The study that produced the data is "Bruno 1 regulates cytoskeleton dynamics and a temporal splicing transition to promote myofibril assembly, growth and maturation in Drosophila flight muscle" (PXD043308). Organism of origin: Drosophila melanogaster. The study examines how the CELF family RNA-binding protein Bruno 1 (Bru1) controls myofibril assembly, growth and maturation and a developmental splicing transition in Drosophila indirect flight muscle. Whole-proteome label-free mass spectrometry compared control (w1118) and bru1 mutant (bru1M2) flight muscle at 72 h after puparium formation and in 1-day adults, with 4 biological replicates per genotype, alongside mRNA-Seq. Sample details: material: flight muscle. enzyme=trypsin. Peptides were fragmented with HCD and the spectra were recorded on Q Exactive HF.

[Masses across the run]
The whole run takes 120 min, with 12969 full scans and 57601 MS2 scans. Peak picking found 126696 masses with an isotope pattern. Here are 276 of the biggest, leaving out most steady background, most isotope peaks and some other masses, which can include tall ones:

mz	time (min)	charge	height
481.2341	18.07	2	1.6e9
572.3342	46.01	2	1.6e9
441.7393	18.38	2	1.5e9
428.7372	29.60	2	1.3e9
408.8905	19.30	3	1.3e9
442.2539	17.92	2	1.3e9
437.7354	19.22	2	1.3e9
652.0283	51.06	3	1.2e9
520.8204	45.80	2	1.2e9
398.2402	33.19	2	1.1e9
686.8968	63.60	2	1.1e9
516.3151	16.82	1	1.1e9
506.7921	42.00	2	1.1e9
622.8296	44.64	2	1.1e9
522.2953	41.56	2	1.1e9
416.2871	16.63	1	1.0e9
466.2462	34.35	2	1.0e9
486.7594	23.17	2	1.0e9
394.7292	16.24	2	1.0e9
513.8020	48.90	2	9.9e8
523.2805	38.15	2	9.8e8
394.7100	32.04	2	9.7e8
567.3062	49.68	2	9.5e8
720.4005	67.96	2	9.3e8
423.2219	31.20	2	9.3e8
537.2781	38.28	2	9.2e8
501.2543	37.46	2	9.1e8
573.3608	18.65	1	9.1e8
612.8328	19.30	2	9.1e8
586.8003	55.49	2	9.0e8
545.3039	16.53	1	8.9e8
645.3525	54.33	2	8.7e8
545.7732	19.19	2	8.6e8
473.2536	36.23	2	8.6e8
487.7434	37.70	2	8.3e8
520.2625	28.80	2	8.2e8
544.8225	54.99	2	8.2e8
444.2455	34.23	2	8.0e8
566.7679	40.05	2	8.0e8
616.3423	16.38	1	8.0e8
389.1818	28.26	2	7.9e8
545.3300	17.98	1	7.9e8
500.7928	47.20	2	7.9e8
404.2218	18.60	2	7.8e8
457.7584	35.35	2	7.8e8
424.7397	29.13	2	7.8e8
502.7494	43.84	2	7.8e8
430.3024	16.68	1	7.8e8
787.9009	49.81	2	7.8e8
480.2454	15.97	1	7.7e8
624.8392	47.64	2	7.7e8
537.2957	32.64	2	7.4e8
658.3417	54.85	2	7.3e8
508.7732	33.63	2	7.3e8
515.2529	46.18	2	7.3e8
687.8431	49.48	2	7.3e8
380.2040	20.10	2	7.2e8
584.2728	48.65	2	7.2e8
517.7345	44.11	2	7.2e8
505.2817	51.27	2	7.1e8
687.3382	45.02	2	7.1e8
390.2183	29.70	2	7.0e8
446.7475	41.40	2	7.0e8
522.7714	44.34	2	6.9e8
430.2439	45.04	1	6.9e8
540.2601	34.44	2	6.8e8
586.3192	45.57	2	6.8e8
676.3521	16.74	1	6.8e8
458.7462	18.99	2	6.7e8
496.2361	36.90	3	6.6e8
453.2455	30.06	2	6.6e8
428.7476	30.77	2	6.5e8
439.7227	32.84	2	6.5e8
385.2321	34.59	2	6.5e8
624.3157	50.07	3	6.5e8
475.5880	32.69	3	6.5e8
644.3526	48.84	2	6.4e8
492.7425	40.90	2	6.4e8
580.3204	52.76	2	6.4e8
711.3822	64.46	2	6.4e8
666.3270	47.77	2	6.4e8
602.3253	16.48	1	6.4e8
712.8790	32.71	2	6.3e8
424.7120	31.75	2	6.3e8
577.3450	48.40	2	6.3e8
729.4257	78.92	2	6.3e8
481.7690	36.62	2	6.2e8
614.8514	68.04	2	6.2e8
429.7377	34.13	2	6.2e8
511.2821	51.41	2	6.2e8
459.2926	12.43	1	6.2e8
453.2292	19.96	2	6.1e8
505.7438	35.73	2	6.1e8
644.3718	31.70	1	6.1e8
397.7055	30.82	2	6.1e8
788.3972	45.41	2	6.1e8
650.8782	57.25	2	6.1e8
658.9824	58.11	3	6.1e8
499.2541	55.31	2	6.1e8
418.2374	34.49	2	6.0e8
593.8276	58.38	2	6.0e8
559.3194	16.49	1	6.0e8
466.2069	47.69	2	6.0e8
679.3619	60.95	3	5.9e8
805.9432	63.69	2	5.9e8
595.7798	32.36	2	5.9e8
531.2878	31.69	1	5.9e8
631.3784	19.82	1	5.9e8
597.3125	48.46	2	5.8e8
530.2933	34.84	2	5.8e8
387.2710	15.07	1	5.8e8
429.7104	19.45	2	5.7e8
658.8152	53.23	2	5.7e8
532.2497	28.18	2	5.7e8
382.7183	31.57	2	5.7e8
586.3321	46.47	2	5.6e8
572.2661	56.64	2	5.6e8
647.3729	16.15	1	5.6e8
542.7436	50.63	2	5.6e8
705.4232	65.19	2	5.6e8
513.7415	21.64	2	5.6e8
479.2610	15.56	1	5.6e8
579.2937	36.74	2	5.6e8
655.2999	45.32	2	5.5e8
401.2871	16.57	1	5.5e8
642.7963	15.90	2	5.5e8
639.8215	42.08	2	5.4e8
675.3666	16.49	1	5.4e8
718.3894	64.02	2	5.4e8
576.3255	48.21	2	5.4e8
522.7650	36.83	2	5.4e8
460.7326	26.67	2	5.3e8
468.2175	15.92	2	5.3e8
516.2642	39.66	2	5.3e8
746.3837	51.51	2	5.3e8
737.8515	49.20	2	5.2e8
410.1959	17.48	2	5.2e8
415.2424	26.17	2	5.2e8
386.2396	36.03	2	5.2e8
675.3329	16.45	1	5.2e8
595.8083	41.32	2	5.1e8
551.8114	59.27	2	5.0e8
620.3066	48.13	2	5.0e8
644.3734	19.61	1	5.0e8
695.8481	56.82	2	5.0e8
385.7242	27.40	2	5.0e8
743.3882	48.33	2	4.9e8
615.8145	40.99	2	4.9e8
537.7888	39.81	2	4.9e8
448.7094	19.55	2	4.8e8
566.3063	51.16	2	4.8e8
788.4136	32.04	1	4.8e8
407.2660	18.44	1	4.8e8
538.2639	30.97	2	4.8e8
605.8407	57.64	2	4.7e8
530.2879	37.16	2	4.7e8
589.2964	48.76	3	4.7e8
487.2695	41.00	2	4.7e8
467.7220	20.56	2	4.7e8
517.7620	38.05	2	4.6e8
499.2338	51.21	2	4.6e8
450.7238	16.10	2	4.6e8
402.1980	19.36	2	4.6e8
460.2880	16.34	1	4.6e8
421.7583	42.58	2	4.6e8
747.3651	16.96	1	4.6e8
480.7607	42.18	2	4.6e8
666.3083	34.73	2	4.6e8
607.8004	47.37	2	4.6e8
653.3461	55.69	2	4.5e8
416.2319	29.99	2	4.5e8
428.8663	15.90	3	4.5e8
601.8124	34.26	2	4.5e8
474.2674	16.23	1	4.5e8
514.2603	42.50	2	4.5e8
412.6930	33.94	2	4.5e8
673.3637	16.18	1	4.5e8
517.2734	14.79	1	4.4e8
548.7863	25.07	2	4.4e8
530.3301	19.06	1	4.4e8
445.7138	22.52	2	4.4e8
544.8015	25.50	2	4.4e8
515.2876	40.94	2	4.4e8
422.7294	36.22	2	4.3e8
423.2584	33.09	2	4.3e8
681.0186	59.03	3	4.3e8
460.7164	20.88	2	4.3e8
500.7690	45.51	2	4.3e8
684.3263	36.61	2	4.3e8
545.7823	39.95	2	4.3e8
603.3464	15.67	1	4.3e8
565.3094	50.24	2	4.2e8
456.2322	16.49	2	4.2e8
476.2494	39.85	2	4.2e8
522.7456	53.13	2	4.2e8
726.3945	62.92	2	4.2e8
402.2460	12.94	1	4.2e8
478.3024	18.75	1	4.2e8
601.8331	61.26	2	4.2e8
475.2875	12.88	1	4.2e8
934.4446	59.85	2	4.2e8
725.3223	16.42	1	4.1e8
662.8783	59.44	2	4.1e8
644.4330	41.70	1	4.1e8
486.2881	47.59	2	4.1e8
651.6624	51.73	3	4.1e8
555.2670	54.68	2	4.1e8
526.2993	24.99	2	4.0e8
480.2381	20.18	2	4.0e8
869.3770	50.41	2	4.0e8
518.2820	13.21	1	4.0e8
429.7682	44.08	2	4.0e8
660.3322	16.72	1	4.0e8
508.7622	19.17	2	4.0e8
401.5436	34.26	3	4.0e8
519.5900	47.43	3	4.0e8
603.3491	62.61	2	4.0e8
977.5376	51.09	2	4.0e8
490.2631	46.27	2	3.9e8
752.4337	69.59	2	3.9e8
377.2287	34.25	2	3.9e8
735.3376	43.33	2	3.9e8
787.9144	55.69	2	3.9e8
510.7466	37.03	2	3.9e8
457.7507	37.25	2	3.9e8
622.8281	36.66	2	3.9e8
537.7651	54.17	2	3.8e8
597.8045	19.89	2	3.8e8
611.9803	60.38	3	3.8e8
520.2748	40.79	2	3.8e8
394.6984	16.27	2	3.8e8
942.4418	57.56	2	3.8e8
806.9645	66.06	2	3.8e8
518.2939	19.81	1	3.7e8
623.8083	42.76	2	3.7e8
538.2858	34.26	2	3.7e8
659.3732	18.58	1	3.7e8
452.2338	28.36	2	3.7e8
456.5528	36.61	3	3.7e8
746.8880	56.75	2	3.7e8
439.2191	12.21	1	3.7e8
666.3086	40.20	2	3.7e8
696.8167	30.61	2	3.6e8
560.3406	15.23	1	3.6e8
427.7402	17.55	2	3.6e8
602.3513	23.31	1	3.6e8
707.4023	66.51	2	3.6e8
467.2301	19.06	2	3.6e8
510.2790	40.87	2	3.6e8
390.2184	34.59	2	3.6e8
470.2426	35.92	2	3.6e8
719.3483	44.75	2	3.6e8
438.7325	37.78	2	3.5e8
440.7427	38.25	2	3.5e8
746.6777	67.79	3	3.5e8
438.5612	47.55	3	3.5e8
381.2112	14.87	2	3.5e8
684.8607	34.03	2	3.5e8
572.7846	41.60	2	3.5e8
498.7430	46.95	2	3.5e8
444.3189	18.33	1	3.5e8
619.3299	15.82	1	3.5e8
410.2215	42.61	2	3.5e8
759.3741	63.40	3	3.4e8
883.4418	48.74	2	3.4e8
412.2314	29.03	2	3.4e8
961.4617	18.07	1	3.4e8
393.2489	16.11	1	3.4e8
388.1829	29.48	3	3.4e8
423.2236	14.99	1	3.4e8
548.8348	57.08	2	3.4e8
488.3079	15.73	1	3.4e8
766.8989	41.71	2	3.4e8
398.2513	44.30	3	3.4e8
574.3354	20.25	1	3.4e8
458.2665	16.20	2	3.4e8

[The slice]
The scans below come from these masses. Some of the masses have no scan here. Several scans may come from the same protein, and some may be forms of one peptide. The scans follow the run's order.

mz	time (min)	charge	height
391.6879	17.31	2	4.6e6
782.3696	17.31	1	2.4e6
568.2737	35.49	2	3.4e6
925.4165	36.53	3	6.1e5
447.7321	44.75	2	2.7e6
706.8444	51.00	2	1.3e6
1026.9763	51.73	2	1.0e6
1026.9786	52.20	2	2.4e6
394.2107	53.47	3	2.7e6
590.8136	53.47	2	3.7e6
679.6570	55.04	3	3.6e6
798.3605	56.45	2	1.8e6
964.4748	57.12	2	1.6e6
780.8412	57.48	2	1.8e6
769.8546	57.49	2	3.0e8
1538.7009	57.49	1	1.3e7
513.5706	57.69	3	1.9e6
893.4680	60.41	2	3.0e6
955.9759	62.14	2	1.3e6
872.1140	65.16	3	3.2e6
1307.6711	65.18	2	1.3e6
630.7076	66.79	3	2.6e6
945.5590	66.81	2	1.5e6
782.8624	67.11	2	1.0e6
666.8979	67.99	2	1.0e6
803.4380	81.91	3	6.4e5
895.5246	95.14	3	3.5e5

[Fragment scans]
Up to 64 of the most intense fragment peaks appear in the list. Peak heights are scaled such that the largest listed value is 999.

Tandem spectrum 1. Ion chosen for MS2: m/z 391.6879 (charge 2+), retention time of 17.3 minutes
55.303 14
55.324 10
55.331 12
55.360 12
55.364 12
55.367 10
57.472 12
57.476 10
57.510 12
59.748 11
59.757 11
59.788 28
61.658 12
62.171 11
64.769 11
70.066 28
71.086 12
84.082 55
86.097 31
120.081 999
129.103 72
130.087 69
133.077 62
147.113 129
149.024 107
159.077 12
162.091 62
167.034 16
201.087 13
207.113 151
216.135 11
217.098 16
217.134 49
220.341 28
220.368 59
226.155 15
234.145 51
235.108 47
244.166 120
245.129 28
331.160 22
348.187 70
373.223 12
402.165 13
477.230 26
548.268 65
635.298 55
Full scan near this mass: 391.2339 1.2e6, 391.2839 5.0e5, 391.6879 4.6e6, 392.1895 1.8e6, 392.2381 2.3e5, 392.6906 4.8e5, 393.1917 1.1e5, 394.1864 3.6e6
Proposed peptides: {"FSAENSK": "99%"}
Source protein: Salivary glue protein Sgs-5 (Sgs5, P07701)
Explained peaks:
immonium K-NH3 84.08
immonium F 120.08
y1-H2O 129.10
y1-NH3 130.09
y1 147.11
int. SA 159.08
int. AE 201.09
a2 207.11
y2-H2O 216.14
b2-H2O 217.10
y2 234.15
b2 235.11
y3-NH3 331.16
y3 348.19
int. SAEN 402.17
y4 477.23
y5 548.27
y6 635.30

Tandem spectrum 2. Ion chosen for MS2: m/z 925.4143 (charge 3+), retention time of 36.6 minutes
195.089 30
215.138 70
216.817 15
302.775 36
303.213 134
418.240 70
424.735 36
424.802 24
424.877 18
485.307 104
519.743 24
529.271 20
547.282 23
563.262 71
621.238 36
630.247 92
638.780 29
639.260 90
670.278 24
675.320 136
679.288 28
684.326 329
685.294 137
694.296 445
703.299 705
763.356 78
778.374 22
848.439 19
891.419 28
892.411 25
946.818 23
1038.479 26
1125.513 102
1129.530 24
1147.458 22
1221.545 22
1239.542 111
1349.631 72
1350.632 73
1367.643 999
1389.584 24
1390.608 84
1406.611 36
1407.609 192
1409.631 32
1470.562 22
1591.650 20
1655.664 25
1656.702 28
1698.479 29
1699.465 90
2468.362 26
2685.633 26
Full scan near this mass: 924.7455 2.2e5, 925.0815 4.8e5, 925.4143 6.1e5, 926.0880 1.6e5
Proposed peptides: none found

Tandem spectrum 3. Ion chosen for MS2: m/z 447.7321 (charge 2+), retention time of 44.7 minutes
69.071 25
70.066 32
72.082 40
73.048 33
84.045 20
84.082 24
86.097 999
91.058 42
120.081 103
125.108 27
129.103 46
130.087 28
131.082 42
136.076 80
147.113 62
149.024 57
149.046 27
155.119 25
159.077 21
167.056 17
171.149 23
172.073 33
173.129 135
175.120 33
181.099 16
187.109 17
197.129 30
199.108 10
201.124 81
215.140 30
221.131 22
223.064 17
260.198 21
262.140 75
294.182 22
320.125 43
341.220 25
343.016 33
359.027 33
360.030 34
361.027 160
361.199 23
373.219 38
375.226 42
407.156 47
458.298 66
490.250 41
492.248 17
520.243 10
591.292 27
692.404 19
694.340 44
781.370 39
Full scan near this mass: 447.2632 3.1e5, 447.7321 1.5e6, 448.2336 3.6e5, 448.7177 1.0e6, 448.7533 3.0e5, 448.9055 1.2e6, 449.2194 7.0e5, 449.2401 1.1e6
Proposed peptides: {"LSGFDIDK": "99%"}
Source protein: Glyoxylate reductase/hydroxypyruvate reductase (CG9331-RA, C6TP73)
Explained peaks:
immonium K-NH3 84.08
immonium L/I 86.10
immonium F 120.08
y1-H2O 129.10
y1-NH3 130.09
y1 147.11
a2 173.13
b2 201.12
y2 262.14
int. GFD 320.13
y3 375.23
int. SGFD 407.16
y4 490.25
a5 492.25
b5 520.24
y6 694.34
y7 781.37

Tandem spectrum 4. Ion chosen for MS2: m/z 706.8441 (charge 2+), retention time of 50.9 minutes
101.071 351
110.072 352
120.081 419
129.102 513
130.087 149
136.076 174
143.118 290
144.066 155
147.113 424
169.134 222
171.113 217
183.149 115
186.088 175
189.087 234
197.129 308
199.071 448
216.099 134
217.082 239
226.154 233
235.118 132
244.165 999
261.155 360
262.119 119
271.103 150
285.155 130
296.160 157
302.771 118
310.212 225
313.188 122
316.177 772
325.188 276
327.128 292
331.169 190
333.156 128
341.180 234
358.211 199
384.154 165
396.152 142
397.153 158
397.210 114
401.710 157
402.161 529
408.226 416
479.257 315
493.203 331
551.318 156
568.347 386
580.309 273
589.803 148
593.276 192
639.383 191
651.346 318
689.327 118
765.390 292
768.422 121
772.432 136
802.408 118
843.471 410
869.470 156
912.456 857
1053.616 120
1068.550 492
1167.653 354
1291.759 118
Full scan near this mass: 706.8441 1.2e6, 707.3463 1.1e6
Proposed peptides: {"DTQGVFNATAFNK": "99%"}
Source protein: Glyoxylate reductase/hydroxypyruvate reductase (CG9331-RA, C6TP73)
Explained peaks:
immonium Q 101.07
immonium F 120.08
y1-H2O 129.10
y1-NH3 130.09
y1 147.11
a2 189.09
b2-H2O 199.07
b2 217.08
y2 261.16
int. QGV 285.16
b3-H2O 327.13
int. FNA 333.16
b4-H2O 384.15
b4 402.16
y3 408.23
y4 479.26
y5 580.31
y11-H2O^2 589.80
y6 651.35
y7 765.39
y8 912.46
y10 1068.55

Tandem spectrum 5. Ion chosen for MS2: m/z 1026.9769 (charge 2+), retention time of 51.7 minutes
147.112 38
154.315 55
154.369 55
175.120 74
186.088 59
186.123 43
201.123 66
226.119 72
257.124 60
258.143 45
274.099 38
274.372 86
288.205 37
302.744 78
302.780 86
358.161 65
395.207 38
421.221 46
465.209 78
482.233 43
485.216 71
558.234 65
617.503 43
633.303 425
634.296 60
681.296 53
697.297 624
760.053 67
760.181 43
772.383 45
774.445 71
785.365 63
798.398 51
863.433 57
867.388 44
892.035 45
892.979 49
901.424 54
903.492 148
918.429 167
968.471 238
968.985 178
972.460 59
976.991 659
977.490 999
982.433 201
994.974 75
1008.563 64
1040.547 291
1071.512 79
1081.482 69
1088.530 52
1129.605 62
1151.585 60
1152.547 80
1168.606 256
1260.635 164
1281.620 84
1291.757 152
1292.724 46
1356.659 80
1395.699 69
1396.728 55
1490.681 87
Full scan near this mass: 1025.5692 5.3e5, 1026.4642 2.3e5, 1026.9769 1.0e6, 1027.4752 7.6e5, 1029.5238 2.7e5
Proposed peptides: {"NAAGK[Carbamidomethyl]C[Carbamidomethyl]LEAVGLDPDM[Oxidation]YR": "70%"}
Source protein: Isoform 11e of Myosin heavy chain, muscle (Mhc, P05661-13), if the peptide is right
Explained peaks:
y1 175.12
b2 186.09
b3 257.12
y3-CH4SO 421.22
b5-NH3 482.23
y3 485.22
y5-CH4SO 633.30
y5 697.30
b7 772.38
b8 901.42
y8-CH4SO 918.43
b9 972.46
y8 982.43
b10 1071.51
y9 1081.48
y10 1152.55
b13 1356.66

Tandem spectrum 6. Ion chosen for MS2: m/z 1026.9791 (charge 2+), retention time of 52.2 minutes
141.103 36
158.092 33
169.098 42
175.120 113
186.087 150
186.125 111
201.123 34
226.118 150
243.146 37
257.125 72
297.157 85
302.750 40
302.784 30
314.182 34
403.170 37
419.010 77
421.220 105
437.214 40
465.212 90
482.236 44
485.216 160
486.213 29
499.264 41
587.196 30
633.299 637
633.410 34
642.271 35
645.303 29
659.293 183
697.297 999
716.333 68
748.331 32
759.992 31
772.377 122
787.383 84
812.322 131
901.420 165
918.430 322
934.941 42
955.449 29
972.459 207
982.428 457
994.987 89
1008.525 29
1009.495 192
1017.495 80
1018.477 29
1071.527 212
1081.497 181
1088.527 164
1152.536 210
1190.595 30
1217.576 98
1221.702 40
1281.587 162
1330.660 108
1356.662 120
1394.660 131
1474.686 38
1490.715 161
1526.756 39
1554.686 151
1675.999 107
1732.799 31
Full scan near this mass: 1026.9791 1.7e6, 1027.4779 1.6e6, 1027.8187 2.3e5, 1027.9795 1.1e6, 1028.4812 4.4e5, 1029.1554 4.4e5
Proposed peptides: {"NAAGK[Carbamidomethyl]C[Carbamidomethyl]LEAVGLDPDM[Oxidation]YR": "75%"}
Source protein: Isoform 11e of Myosin heavy chain, muscle (Mhc, P05661-13), if the peptide is right
Explained peaks:
a2 158.09
y1 175.12
b2 186.09
int. GK[Carbamidomethyl] 243.15
b3 257.13
int. AGK[Carbamidomethyl] 314.18
y3-CH4SO 421.22
b5-NH3 482.24
y3 485.22
b5 499.26
y5-CH4SO 633.30
b6-NH3 642.27
b6 659.29
y5 697.30
y6-CH4SO 748.33
b7 772.38
y6 812.32
b8 901.42
y8-CH4SO 918.43
b9 972.46
y8 982.43
y9-CH4SO 1017.50
prec-NH3^2 1018.48
b10 1071.53
y9 1081.50
y10 1152.54
y11-CH4SO 1217.58
y11 1281.59
y12-CH4SO 1330.66
b13 1356.66
y12 1394.66
y13 1554.69

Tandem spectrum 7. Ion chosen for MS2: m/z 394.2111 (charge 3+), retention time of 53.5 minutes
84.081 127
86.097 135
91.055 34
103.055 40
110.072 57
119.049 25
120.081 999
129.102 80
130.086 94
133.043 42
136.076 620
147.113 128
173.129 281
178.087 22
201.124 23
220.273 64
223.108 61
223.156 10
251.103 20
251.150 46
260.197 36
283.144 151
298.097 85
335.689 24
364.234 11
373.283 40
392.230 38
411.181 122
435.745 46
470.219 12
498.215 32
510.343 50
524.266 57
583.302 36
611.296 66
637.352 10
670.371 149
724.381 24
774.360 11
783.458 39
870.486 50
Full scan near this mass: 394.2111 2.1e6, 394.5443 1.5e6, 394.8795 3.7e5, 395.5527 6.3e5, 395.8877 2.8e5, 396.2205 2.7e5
Proposed peptides: {"FYSLC[Carbamidomethyl]HLLK": "99%"}
Source protein: Salivary glue protein Sgs-5 (Sgs5, P07701)
Explained peaks:
immonium K-NH3 84.08
immonium L/I 86.10
immonium H 110.07
immonium F 120.08
y1-H2O 129.10
y1-NH3 130.09
immonium C(cam) 133.04
immonium Y 136.08
y1 147.11
int. SL-CO 173.13
int. SL 201.12
int. YS-CO 223.11
int. HL-CO 223.16
int. YS 251.10
int. HL 251.15
y2 260.20
a2 283.14
int. C[Carbamidomethyl]H 298.10
y5^2 335.69
int. HLL 364.23
y3 373.28
y6^2 392.23
int. LC[Carbamidomethyl]H 411.18
y7^2 435.75
int. SLC[Carbamidomethyl]H 498.22
y4 510.34
int. LC[Carbamidomethyl]HL 524.27
y5 670.37
y6 783.46
y7 870.49

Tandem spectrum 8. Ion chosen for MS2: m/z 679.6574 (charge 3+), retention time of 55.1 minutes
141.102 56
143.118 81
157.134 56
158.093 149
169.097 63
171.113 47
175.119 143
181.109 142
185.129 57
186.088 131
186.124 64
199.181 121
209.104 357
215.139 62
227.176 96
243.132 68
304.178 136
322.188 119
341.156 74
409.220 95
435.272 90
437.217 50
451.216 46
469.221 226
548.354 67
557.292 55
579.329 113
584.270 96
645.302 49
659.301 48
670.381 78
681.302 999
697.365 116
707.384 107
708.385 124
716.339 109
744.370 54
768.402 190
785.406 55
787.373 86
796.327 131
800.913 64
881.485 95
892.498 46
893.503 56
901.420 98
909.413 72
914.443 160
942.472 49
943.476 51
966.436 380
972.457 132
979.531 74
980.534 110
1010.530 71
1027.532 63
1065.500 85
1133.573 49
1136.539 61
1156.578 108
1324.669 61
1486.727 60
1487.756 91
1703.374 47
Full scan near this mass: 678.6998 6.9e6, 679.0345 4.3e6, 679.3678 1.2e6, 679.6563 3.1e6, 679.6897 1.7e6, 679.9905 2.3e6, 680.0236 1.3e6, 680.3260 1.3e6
Proposed peptides: {"NAAGK[Carbamidomethyl]C[Carbamidomethyl]LEAVGLDPDMYR": "65%"}
Source protein: Isoform 11e of Myosin heavy chain, muscle (Mhc, P05661-13), if the peptide is right
Explained peaks:
a2 158.09
y1 175.12
b2 186.09
y5^2 341.16
b8^2 451.22
y3 469.22
y5 681.30
y6 796.33
b8 901.42
y7 909.41
y8 966.44
b9 972.46
y9 1065.50
y10 1136.54

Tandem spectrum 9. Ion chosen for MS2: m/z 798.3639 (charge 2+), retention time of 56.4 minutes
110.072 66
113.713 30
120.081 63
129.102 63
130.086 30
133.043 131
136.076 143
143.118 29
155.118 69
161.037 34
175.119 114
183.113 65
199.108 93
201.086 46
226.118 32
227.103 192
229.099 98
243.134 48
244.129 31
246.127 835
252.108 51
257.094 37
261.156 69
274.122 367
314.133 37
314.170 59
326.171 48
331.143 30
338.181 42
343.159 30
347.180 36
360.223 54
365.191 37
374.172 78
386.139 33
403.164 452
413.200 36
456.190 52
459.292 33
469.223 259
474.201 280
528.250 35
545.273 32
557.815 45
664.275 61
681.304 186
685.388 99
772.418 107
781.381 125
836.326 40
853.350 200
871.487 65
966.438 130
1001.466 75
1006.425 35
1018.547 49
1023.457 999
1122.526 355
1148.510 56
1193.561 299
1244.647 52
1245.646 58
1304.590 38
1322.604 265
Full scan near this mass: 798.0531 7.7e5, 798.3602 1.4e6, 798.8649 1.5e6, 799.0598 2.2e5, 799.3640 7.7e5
Proposed peptides: {"C[Carbamidomethyl]LEAVGLD[Carbamidomethyl]PDMYR": "75%"}
Source protein: Isoform 11e of Myosin heavy chain, muscle (Mhc, P05661-13), if the peptide is right
Explained peaks:
a1 133.04
immonium Y 136.08
y1 175.12
int. EA 201.09
int. LE 243.13
a2 246.13
b2 274.12
int. LEA 314.17
y2 338.18
int. GLD[Carbamidomethyl] 343.16
b3 403.16
b4-H2O 456.19
y3 469.22
b4 474.20
y5-NH3 664.28
y5 681.30
y6-NH3 836.33
y6 853.35
y7 966.44
y8-NH3 1006.43
y8 1023.46
y9 1122.53
y10 1193.56
y11-H2O 1304.59
y11 1322.60

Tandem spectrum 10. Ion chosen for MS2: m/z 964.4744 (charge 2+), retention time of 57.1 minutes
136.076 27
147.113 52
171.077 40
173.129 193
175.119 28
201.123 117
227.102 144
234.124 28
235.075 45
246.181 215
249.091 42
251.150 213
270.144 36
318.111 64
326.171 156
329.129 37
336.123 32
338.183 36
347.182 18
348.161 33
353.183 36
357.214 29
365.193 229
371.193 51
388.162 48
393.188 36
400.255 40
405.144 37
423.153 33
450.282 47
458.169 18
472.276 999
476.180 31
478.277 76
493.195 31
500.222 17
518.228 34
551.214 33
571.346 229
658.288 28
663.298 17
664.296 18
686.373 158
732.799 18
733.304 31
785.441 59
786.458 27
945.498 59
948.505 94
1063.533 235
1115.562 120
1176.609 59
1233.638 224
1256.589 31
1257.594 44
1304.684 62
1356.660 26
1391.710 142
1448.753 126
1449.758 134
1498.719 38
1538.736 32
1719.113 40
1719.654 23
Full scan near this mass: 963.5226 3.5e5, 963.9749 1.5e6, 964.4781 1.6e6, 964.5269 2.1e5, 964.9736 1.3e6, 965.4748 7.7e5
Proposed peptides: {"SISTM[Oxidation]SAGIDYVDVPEVK isolated at M+1": "99%"}
Source protein: Glyoxylate reductase/hydroxypyruvate reductase (CG9331-RA, C6TP73)
Explained peaks:
immonium Y 136.08
y1 147.11
a2 173.13
b2 201.12
int. PE 227.10
int. M[Oxidation]S 235.08
y2 246.18
int. TM[Oxidation] 249.09
b3-H2O 270.14
int. STM[Oxidation]-H2O 318.11
int. VPE 326.17
int. STM[Oxidation] 336.12
y3-H2O 357.21
b4-H2O 371.19
int. STM[Oxidation]S 423.15
y4 472.28
int. DYVD 493.20
b5-H2O 518.23
y5 571.35
y6 686.37
y7 785.44
y8 948.51
y9 1063.53
y10 1176.61
y11 1233.64
y12 1304.68
y13 1391.71
y14 1538.74

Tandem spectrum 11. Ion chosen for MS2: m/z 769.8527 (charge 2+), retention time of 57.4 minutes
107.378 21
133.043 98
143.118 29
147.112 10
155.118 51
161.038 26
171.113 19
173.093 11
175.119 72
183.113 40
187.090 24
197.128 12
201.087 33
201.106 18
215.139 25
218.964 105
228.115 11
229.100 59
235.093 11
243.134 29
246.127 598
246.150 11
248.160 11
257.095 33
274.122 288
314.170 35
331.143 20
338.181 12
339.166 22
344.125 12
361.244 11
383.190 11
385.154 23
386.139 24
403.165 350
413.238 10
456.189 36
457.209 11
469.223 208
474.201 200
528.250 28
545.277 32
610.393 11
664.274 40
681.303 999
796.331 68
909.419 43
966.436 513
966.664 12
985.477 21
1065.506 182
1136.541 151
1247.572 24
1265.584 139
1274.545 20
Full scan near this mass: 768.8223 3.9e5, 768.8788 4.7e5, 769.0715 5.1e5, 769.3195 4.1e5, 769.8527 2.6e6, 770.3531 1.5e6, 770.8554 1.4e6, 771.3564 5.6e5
Proposed peptides: {"C[Carbamidomethyl]LEAVGLDPDMYR": "99%"}
Source protein: Isoform 11e of Myosin heavy chain, muscle (Mhc, P05661-13)
Explained peaks:
a1 133.04
int. AV-CO 143.12
int. AV 171.11
int. EA-CO 173.09
y1 175.12
int. EA 201.09
int. LE-CO 215.14
int. LE 243.13
a2 246.13
b2 274.12
int. LEA 314.17
y2 338.18
int. PDM 344.13
int. GLDP 383.19
b3-H2O 385.15
b3 403.17
int. LEAV 413.24
b4-H2O 456.19
y3 469.22
b4 474.20
y5-NH3 664.27
y5 681.30
y6 796.33
y7 909.42
y8 966.44
y9 1065.51
y10 1136.54
y11-H2O 1247.57
y11 1265.58

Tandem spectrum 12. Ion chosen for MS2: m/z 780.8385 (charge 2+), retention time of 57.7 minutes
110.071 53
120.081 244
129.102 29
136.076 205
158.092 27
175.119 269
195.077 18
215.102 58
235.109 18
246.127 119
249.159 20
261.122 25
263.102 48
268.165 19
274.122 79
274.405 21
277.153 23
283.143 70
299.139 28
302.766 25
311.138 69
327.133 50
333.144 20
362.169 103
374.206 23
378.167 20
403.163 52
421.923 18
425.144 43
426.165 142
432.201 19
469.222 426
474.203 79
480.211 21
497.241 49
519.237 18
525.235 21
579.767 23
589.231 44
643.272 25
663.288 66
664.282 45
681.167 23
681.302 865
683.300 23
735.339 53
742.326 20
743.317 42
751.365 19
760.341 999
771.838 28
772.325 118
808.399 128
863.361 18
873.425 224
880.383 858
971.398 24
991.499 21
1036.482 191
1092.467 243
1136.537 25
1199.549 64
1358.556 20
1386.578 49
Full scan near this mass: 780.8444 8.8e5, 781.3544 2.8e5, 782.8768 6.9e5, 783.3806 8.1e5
Relative to scan 11, this peptide measures about 21.97 Da heavier. Recurring here: scan 11's b2, b3, b4, y1, y3 and y5.
Proposed peptides: {"C[Carbamidomethyl]LEAVGLDPDMYR plus a sodium ion in place of a proton (+21.982 Da), site not determined": "75%"}
Source protein: Isoform 11e of Myosin heavy chain, muscle (Mhc, P05661-13), if the peptide is right
Explained peaks:
immonium Y 136.08
y1-NH3 158.09
y1 175.12
a2 246.13
b2 274.12
b3 403.16
y3 469.22
b4 474.20
y10^2 579.77
y5-H2O 663.29
y5-NH3 664.28
y5 681.30
prec-H2O^2 771.84
prec-NH3^2 772.33
b8 880.38
y8-NH3 971.40
b10 1092.47
b12 1386.58

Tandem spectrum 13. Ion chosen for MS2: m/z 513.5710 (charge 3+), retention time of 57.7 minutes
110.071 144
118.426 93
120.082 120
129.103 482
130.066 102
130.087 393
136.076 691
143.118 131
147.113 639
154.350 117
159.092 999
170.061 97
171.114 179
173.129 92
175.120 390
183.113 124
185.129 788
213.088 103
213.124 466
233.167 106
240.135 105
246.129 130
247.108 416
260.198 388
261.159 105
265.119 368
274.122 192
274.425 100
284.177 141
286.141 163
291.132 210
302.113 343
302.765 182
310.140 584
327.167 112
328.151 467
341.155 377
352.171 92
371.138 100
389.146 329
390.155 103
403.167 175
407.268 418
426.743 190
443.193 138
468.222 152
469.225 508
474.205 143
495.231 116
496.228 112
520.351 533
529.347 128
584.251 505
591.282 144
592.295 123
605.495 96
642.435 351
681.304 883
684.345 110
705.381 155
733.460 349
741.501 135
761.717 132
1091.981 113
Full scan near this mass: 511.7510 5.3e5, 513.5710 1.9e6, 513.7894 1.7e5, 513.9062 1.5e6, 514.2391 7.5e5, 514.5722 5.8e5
Same neutral mass as scan 11, at another charge and at about the same time. Shared peaks include scan 11's b2, b3, b4, y1, y3 and y5.
Proposed peptides: {"C[Carbamidomethyl]LEAVGLDPDMYR": "99%"}
Source protein: Isoform 11e of Myosin heavy chain, muscle (Mhc, P05661-13)
Explained peaks:
immonium Y 136.08
y1 175.12
a2 246.13
b2 274.12
int. GLD 286.14
y5^2 341.16
y6-NH3^2 390.16
b3 403.17
y3 469.23
b4 474.21
y4 584.25
y5 681.30

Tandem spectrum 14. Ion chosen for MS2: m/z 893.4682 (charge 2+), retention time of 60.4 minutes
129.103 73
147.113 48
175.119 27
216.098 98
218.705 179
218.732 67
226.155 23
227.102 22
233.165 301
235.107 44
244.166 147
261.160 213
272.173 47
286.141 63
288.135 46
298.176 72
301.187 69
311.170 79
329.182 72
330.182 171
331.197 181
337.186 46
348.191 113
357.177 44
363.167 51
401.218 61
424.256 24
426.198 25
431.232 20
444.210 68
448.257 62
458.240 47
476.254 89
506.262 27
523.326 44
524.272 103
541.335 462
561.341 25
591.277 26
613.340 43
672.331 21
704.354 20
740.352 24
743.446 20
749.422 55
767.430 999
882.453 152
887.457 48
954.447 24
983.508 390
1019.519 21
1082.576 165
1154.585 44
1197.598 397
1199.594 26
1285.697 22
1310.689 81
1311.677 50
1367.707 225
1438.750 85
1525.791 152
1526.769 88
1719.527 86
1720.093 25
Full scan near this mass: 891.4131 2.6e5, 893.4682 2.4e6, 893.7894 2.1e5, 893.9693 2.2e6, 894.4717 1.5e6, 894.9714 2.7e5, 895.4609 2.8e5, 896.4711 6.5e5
Proposed peptides: {"IFSAGLDVTDPEPLSPK": "99%"}
Source protein: Glyoxylate reductase/hydroxypyruvate reductase (CG9331-RA, C6TP73)
Explained peaks:
y1-H2O 129.10
y1 147.11
int. SAG 216.10
y2-H2O 226.16
int. PE 227.10
a2 233.17
int. FS 235.11
y2 244.17
b2 261.16
int. GLD 286.14
int. PLS 298.18
int. SAGL 329.18
b3-H2O 330.18
y3 331.20
b3 348.19
int. AGLD 357.18
int. FSAG 363.17
b4-H2O 401.22
a5 448.26
b5-H2O 458.24
b5 476.25
y5-H2O 523.33
int. PEPLS 524.27
y5 541.34
b7 704.35
y7-H2O 749.42
y7 767.43
y8 882.45
y9 983.51
b10 1019.52
y10 1082.58
y11 1197.60
y12 1310.69
y13 1367.71
y14 1438.75
y15 1525.79

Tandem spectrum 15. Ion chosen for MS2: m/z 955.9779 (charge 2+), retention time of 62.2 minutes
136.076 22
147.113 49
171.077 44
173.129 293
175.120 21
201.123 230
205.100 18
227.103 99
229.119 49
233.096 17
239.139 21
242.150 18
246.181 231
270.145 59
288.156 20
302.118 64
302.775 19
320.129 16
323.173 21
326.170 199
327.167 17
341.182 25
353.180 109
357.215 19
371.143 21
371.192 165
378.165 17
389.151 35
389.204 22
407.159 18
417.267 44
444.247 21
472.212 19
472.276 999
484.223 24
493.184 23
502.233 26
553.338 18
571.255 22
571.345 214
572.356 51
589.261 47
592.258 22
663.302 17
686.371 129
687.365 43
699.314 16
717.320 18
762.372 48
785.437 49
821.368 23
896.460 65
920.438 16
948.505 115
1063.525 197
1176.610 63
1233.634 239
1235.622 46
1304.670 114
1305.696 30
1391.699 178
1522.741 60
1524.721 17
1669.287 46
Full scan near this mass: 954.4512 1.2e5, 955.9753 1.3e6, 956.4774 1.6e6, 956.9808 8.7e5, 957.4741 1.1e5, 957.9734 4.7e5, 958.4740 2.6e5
Proposed peptides: {"SISTMSAGIDYVDVPEVK": "99%"}
Source protein: Glyoxylate reductase/hydroxypyruvate reductase (CG9331-RA, C6TP73)
Explained peaks:
immonium Y 136.08
y1 147.11
a2 173.13
b2 201.12
int. TM-CO 205.10
int. PE 227.10
int. ID 229.12
int. TM 233.10
int. AGI 242.15
y2 246.18
b3-H2O 270.15
b3 288.16
int. STM-H2O 302.12
int. STM 320.13
int. VPE 326.17
y3-H2O 357.22
b4-H2O 371.19
int. DYV 378.17
b4 389.20
int. STMS 407.16
y4 472.28
b5-H2O 502.23
y5-H2O 553.34
y5 571.35
b6-H2O 589.26
y6 686.37
b8-H2O 717.32
y7 785.44
y8 948.51
y9 1063.53
y10 1176.61
y11 1233.63
y12 1304.67
y13 1391.70
y14 1522.74

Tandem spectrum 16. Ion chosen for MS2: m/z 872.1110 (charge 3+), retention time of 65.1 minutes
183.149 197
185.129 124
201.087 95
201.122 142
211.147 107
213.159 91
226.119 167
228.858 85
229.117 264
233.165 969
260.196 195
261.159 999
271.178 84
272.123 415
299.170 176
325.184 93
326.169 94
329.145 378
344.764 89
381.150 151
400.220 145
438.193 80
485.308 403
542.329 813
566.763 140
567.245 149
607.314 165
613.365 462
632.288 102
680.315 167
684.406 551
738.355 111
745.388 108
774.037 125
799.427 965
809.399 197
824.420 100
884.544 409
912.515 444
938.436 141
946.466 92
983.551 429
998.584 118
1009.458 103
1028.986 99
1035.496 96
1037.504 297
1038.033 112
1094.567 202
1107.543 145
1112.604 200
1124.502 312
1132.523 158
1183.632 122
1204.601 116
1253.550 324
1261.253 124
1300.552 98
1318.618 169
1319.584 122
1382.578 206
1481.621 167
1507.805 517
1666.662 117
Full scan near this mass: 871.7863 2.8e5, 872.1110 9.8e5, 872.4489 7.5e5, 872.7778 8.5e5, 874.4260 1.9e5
Proposed peptides: {"GVDGVLWGGHEPLNAEALDAAGPQLK": "98%"}
Source protein: Glyoxylate reductase/hydroxypyruvate reductase (CG9331-RA, C6TP73)
Explained peaks:
int. AL 185.13
int. AE 201.09
int. LD-CO 201.12
int. VL 213.16
int. PQ 226.12
int. LD 229.12
y2 260.20
b3 272.12
int. LNA 299.17
int. PLN 325.18
b4 329.15
int. GGHE 381.15
y8^2 400.22
y4 485.31
y5 542.33
y6 613.37
y7 684.41
y8 799.43
y9 912.52
y10 983.55
y20^2 1037.50
y11-H2O 1094.57
y11 1112.60
y12 1183.63
y15 1507.81

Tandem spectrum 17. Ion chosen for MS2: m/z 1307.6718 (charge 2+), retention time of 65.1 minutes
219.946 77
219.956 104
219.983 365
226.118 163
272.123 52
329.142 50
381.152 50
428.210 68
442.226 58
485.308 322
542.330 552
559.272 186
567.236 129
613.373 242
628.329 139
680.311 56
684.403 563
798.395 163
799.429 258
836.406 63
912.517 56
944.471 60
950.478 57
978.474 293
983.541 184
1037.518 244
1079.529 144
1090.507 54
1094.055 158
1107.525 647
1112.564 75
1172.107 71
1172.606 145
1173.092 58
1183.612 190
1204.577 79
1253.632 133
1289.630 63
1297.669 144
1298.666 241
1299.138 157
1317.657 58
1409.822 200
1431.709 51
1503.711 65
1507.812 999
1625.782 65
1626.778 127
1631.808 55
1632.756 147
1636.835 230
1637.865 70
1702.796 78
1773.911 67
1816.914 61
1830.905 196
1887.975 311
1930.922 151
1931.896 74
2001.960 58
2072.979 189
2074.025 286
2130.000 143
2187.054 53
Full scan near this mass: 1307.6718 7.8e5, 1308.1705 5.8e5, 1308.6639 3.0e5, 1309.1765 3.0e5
Same neutral mass as scan 16, at another charge and at about the same time. The peaks in common include scan 16's y6, y7, y8, y9, y10, y12, y15 and y20^2.
Proposed peptides: {"GVDGVLWGGHEPLNAEALDAAGPQLK": "99%"}
Source protein: Glyoxylate reductase/hydroxypyruvate reductase (CG9331-RA, C6TP73)
Explained peaks:
int. PQ 226.12
b3 272.12
b4 329.14
int. GGHE 381.15
b5 428.21
y4 485.31
y5 542.33
y6 613.37
y7 684.40
y8 799.43
y9 912.52
y19^2 944.47
a10 950.48
b10 978.47
y10 983.54
y20^2 1037.52
a11 1079.53
y21^2 1094.06
b11 1107.53
y23^2 1172.11
y23^2 isotope 1172.61
y12 1183.61
b12 1204.58
y13 1297.67
prec-H2O^2 1298.67
prec-NH3^2 1299.14
b13 1317.66
b14 1431.71
y15 1507.81
b16 1631.81
y16 1636.84
b17 1702.80
y17 1773.91
y18 1830.91
y19 1887.98
b19 1930.92
b20 2001.96
b21 2072.98
y20 2074.03
b22 2130.00

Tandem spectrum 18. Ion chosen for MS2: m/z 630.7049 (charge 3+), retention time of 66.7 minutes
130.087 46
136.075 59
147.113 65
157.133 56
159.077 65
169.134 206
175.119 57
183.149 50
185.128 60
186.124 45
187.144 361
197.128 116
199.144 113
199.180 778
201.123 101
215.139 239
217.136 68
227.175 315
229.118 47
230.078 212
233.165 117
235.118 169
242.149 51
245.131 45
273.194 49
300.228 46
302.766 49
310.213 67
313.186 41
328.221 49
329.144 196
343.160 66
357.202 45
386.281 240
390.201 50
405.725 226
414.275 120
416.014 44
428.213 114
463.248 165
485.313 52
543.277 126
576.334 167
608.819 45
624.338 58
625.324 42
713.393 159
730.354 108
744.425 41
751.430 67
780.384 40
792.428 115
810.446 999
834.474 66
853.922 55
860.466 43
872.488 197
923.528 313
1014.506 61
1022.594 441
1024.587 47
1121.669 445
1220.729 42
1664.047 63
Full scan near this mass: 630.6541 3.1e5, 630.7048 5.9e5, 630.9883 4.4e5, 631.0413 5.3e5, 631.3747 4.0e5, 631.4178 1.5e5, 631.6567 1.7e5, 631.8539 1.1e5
Proposed peptides: {"LLTLDNVVVLPHIGSATK": "99%"}
Source protein: Glyoxylate reductase/hydroxypyruvate reductase (CG9331-RA, C6TP73)
Explained peaks:
y1-NH3 130.09
y1 147.11
int. SA 159.08
int. LT-CO 187.14
int. LT-H2O 197.13
int. VV 199.14
a2 199.18
int. LD-CO 201.12
int. LT 215.14
b2 227.18
int. LD 229.12
int. DN 230.08
int. PH 235.12
a3 300.23
b3-H2O 310.21
int. NVV 313.19
b3 328.22
int. DNV 329.14
int. LDN 343.16
y7^2 357.20
y8^2 405.73
int. DNVV 428.21
y5 463.25
y6 576.33
y7 713.39
b7-H2O 751.43
y8-H2O 792.43
y8 810.45
y9 923.53
y10 1022.59
y11 1121.67
y12 1220.73

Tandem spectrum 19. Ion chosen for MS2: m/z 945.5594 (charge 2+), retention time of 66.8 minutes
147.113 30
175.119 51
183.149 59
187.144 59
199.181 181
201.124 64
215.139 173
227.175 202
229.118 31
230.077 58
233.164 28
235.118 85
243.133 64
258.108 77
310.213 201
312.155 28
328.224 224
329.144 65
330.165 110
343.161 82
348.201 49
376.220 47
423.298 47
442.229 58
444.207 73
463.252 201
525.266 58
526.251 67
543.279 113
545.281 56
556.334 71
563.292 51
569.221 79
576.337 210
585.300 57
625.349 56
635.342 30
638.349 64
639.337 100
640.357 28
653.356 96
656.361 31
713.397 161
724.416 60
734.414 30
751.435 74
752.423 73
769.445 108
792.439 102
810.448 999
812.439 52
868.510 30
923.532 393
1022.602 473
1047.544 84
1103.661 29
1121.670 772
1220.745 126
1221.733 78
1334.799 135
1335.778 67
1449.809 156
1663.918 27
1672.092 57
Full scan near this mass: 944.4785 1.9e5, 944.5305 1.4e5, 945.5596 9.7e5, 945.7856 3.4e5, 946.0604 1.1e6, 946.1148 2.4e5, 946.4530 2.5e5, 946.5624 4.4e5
Same neutral mass as scan 18, at another charge and at about the same time. Shared peaks include scan 18's y5, y6, y7, y8, y9, y10, y11 and y12.
Proposed peptides: {"LLTLDNVVVLPHIGSATK": "99%"}
Source protein: Glyoxylate reductase/hydroxypyruvate reductase (CG9331-RA, C6TP73)
Explained peaks:
y1 147.11
int. LT-CO 187.14
a2 199.18
int. LD-CO 201.12
int. LT 215.14
b2 227.18
int. LD 229.12
int. DN 230.08
int. PH 235.12
b3-H2O 310.21
int. TLD-H2O 312.16
b3 328.22
int. DNV 329.14
int. TLD 330.17
int. LDN 343.16
int. LPH 348.20
b4-H2O 423.30
int. LDNV 442.23
int. TLDN 444.21
y5 463.25
b5 556.33
int. PHIGSA 563.29
y6 576.34
b6-NH3 653.36
y7 713.40
b7-H2O 751.44
b7-NH3 752.42
b7 769.45
y8-H2O 792.44
y8 810.45
b8 868.51
y9 923.53
y10 1022.60
y11-H2O 1103.66
y11 1121.67
y12 1220.75
y14 1449.81

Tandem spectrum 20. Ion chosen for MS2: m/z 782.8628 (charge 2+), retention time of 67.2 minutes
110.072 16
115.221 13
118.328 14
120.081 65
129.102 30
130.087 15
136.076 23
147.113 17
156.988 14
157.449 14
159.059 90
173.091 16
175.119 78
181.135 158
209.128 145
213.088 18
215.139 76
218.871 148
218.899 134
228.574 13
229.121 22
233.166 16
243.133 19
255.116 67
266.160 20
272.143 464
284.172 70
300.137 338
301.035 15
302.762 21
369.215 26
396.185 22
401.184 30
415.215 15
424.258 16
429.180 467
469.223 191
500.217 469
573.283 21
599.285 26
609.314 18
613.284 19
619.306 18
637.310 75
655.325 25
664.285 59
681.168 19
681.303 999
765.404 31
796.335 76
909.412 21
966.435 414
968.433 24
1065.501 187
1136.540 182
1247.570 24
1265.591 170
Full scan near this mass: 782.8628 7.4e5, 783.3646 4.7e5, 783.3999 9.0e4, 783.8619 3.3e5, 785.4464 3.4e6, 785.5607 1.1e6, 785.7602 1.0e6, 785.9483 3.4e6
Against scan 13, this peptide measures about 26.02 Da heavier. The peaks in common include scan 13's y1, y3 and y5. Shifted by that mass: that scan's b2 to 300.14, b3 to 429.18, b4 to 500.22.
Proposed peptides: {"[Delta:H(2)C(2)]-C[Carbamidomethyl]LEAVGLDPDMYR": "90%"}
Source protein: Isoform 11e of Myosin heavy chain, muscle (Mhc, P05661-13)
Explained peaks:
immonium Y 136.08
a1 159.06
y1 175.12
int. DP 213.09
int. LE-CO 215.14
int. LE 243.13
a2 272.14
b2 300.14
a3 401.18
b3 429.18
y3 469.22
b4 500.22
b5 599.29
y5 681.30
y6 796.34
y7 909.41
y8 966.44
y9 1065.50
y10 1136.54
y11-H2O 1247.57
y11 1265.59

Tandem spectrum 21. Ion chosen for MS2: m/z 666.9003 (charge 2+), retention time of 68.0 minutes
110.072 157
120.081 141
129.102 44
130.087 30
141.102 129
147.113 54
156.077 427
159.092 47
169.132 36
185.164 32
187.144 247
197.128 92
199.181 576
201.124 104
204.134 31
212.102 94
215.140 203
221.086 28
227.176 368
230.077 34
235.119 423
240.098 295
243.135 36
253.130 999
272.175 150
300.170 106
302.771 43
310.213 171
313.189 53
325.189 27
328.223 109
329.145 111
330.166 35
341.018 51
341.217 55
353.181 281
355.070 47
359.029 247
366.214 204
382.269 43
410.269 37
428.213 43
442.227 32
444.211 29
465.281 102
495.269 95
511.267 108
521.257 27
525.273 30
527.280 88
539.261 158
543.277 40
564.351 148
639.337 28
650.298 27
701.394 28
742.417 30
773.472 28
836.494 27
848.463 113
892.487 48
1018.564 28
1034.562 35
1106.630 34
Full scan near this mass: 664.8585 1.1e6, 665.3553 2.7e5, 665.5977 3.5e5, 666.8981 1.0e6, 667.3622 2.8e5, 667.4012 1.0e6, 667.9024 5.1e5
Compared with scan 18, the neutral mass is about 557.31 Da lighter. Shared peaks include scan 18's b2 and b3. Moved by the same mass: scan 18's y9 to 366.21 (y3 here), y10 to 465.28 (y4 here), y11 to 564.35 (y5 here).
Proposed peptides: {"LLTLDNVVVLPH": "99%"}
Source protein: Glyoxylate reductase/hydroxypyruvate reductase (CG9331-RA, C6TP73)
Explained peaks:
immonium H 110.07
y1 156.08
int. LT-CO 187.14
int. LT-H2O 197.13
a2 199.18
int. LT 215.14
b2 227.18
int. DN 230.08
y2-H2O 235.12
y2 253.13
b3-H2O 310.21
int. NVV 313.19
b3 328.22
int. DNV 329.15
int. TLD 330.17
y3 366.21
int. DNVV 428.21
int. LDNV 442.23
int. TLDN 444.21
y4 465.28
y5 564.35
y8 892.49
y10 1106.63

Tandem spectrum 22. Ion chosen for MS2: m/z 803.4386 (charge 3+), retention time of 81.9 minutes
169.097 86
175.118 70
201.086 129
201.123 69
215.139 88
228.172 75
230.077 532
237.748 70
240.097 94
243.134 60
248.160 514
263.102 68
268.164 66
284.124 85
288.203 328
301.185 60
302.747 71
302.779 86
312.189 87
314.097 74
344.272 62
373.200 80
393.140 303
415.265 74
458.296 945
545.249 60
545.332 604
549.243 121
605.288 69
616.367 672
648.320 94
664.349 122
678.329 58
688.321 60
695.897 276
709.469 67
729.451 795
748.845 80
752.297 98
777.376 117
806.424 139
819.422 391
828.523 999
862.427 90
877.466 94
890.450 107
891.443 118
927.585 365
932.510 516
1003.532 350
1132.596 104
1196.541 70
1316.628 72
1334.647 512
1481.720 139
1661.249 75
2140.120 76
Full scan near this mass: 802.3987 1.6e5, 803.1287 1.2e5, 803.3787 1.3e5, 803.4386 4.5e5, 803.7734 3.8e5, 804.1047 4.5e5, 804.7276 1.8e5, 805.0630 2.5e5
Proposed peptides: {"KVDFDTLLAESDFVVIASPLTK": "99%"}
Source protein: Glyoxylate reductase/hydroxypyruvate reductase (CG9331-RA, C6TP73)
Explained peaks:
int. AE 201.09
int. TL 215.14
b2 228.17
y2 248.16
int. DF 263.10
int. PLT 312.19
y4 458.30
y5 545.33
b5 605.29
y6 616.37
b6-H2O 688.32
y7 729.45
b7 819.42
y8 828.52
y9 927.59
b8 932.51
b9 1003.53
b10 1132.60
b12-H2O 1316.63
b12 1334.65
b13 1481.72

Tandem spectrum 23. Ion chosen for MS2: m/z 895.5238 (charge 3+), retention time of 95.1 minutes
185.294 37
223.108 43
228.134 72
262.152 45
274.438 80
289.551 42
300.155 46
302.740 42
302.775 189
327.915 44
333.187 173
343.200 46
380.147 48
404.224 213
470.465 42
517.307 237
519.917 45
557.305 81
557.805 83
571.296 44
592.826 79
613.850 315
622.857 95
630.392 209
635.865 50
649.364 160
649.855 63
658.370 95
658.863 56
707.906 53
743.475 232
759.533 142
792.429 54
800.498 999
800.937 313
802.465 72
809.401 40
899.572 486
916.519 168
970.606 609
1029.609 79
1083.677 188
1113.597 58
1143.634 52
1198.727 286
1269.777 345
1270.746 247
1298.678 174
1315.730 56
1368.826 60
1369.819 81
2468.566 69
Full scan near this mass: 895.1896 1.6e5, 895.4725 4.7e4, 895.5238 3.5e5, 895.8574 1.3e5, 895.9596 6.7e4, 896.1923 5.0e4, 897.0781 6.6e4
Proposed peptides: {"IPLGHTPTVLNTAVADLAVGLLIAASR isolated at M+1": "99%"}
Source protein: Glyoxylate reductase/hydroxypyruvate reductase (CG9331-RA, C6TP73)
Explained peaks:
int. LN 228.13
y2 262.15
int. TPT 300.16
y3 333.19
int. TAVA 343.20
y4 404.22
y5 517.31
b12-H2O^2 613.85
b12^2 622.86
y6 630.39
b13-H2O^2 649.36
b13-NH3^2 649.86
b13^2 658.37
b14^2 707.91
y7 743.48
b16-NH3^2 792.43
y8 800.50
b16^2 800.94
y9 899.57
b9 916.52
y10 970.61
b10 1029.61
y11 1083.68
b11 1143.63
y12 1198.73
y13 1269.78
b13 1315.73
y14 1368.83
y14 isotope 1369.82

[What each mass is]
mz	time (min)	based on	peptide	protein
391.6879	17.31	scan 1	FSAENSK	Sgs5
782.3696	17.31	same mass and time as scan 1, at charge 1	FSAENSK	Sgs5
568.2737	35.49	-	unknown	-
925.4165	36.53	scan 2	unknown	-
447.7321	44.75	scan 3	LSGFDIDK	Glyoxylate reductase/hydroxypyruvate reductase (C6TP73)
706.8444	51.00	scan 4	DTQGVFNATAFNK	Glyoxylate reductase/hydroxypyruvate reductase (C6TP73)
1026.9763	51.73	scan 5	NAAGK[Carbamidomethyl]C[Carbamidomethyl]LEAVGLDPDM[Oxidation]YR (uncertain)	Mhc, if the peptide is right
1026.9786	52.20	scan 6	NAAGK[Carbamidomethyl]C[Carbamidomethyl]LEAVGLDPDM[Oxidation]YR (uncertain)	Mhc, if the peptide is right
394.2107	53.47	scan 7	FYSLC[Carbamidomethyl]HLLK	Sgs5
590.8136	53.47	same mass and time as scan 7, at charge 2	FYSLC[Carbamidomethyl]HLLK	Sgs5
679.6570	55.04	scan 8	NAAGK[Carbamidomethyl]C[Carbamidomethyl]LEAVGLDPDMYR (uncertain)	Mhc, if the peptide is right
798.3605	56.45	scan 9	C[Carbamidomethyl]LEAVGLD[Carbamidomethyl]PDMYR (uncertain)	Mhc, if the peptide is right
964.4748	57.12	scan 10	SISTM[Oxidation]SAGIDYVDVPEVK isolated at M+1	Glyoxylate reductase/hydroxypyruvate reductase (C6TP73)
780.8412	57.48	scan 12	C[Carbamidomethyl]LEAVGLDPDMYR and a sodium ion in place of a proton (+21.982 Da), position not fixed by the fragments (uncertain)	Mhc, if the peptide is right
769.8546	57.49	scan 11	C[Carbamidomethyl]LEAVGLDPDMYR	Mhc
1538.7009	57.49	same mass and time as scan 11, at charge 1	C[Carbamidomethyl]LEAVGLDPDMYR	Mhc
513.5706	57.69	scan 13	C[Carbamidomethyl]LEAVGLDPDMYR	Mhc
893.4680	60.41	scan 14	IFSAGLDVTDPEPLSPK	Glyoxylate reductase/hydroxypyruvate reductase (C6TP73)
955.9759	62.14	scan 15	SISTMSAGIDYVDVPEVK	Glyoxylate reductase/hydroxypyruvate reductase (C6TP73)
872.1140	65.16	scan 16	GVDGVLWGGHEPLNAEALDAAGPQLK	Glyoxylate reductase/hydroxypyruvate reductase (C6TP73)
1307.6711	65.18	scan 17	GVDGVLWGGHEPLNAEALDAAGPQLK	Glyoxylate reductase/hydroxypyruvate reductase (C6TP73)
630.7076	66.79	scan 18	LLTLDNVVVLPHIGSATK	Glyoxylate reductase/hydroxypyruvate reductase (C6TP73)
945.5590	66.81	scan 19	LLTLDNVVVLPHIGSATK	Glyoxylate reductase/hydroxypyruvate reductase (C6TP73)
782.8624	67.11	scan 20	[Delta:H(2)C(2)]-C[Carbamidomethyl]LEAVGLDPDMYR	Mhc
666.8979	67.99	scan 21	LLTLDNVVVLPH	Glyoxylate reductase/hydroxypyruvate reductase (C6TP73)
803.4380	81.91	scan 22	KVDFDTLLAESDFVVIASPLTK	Glyoxylate reductase/hydroxypyruvate reductase (C6TP73)
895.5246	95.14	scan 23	IPLGHTPTVLNTAVADLAVGLLIAASR isolated at M+1	Glyoxylate reductase/hydroxypyruvate reductase (C6TP73)

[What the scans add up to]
- Scans 1 and 7: 2 peptides of Salivary glue protein Sgs-5 (Sgs5, P07701). These scans cover residues 137-152 of its 163 residues.
- Scans 3, 4, 10, 14, 15, 16, 17, 18, 19, 21, 22 and 23: 9 peptides of Glyoxylate reductase/hydroxypyruvate reductase (CG9331-RA, C6TP73). These scans cover residues 94-137, 141-167, 215-222, 243-277, 307-323 and 326-343 of its 371 residues.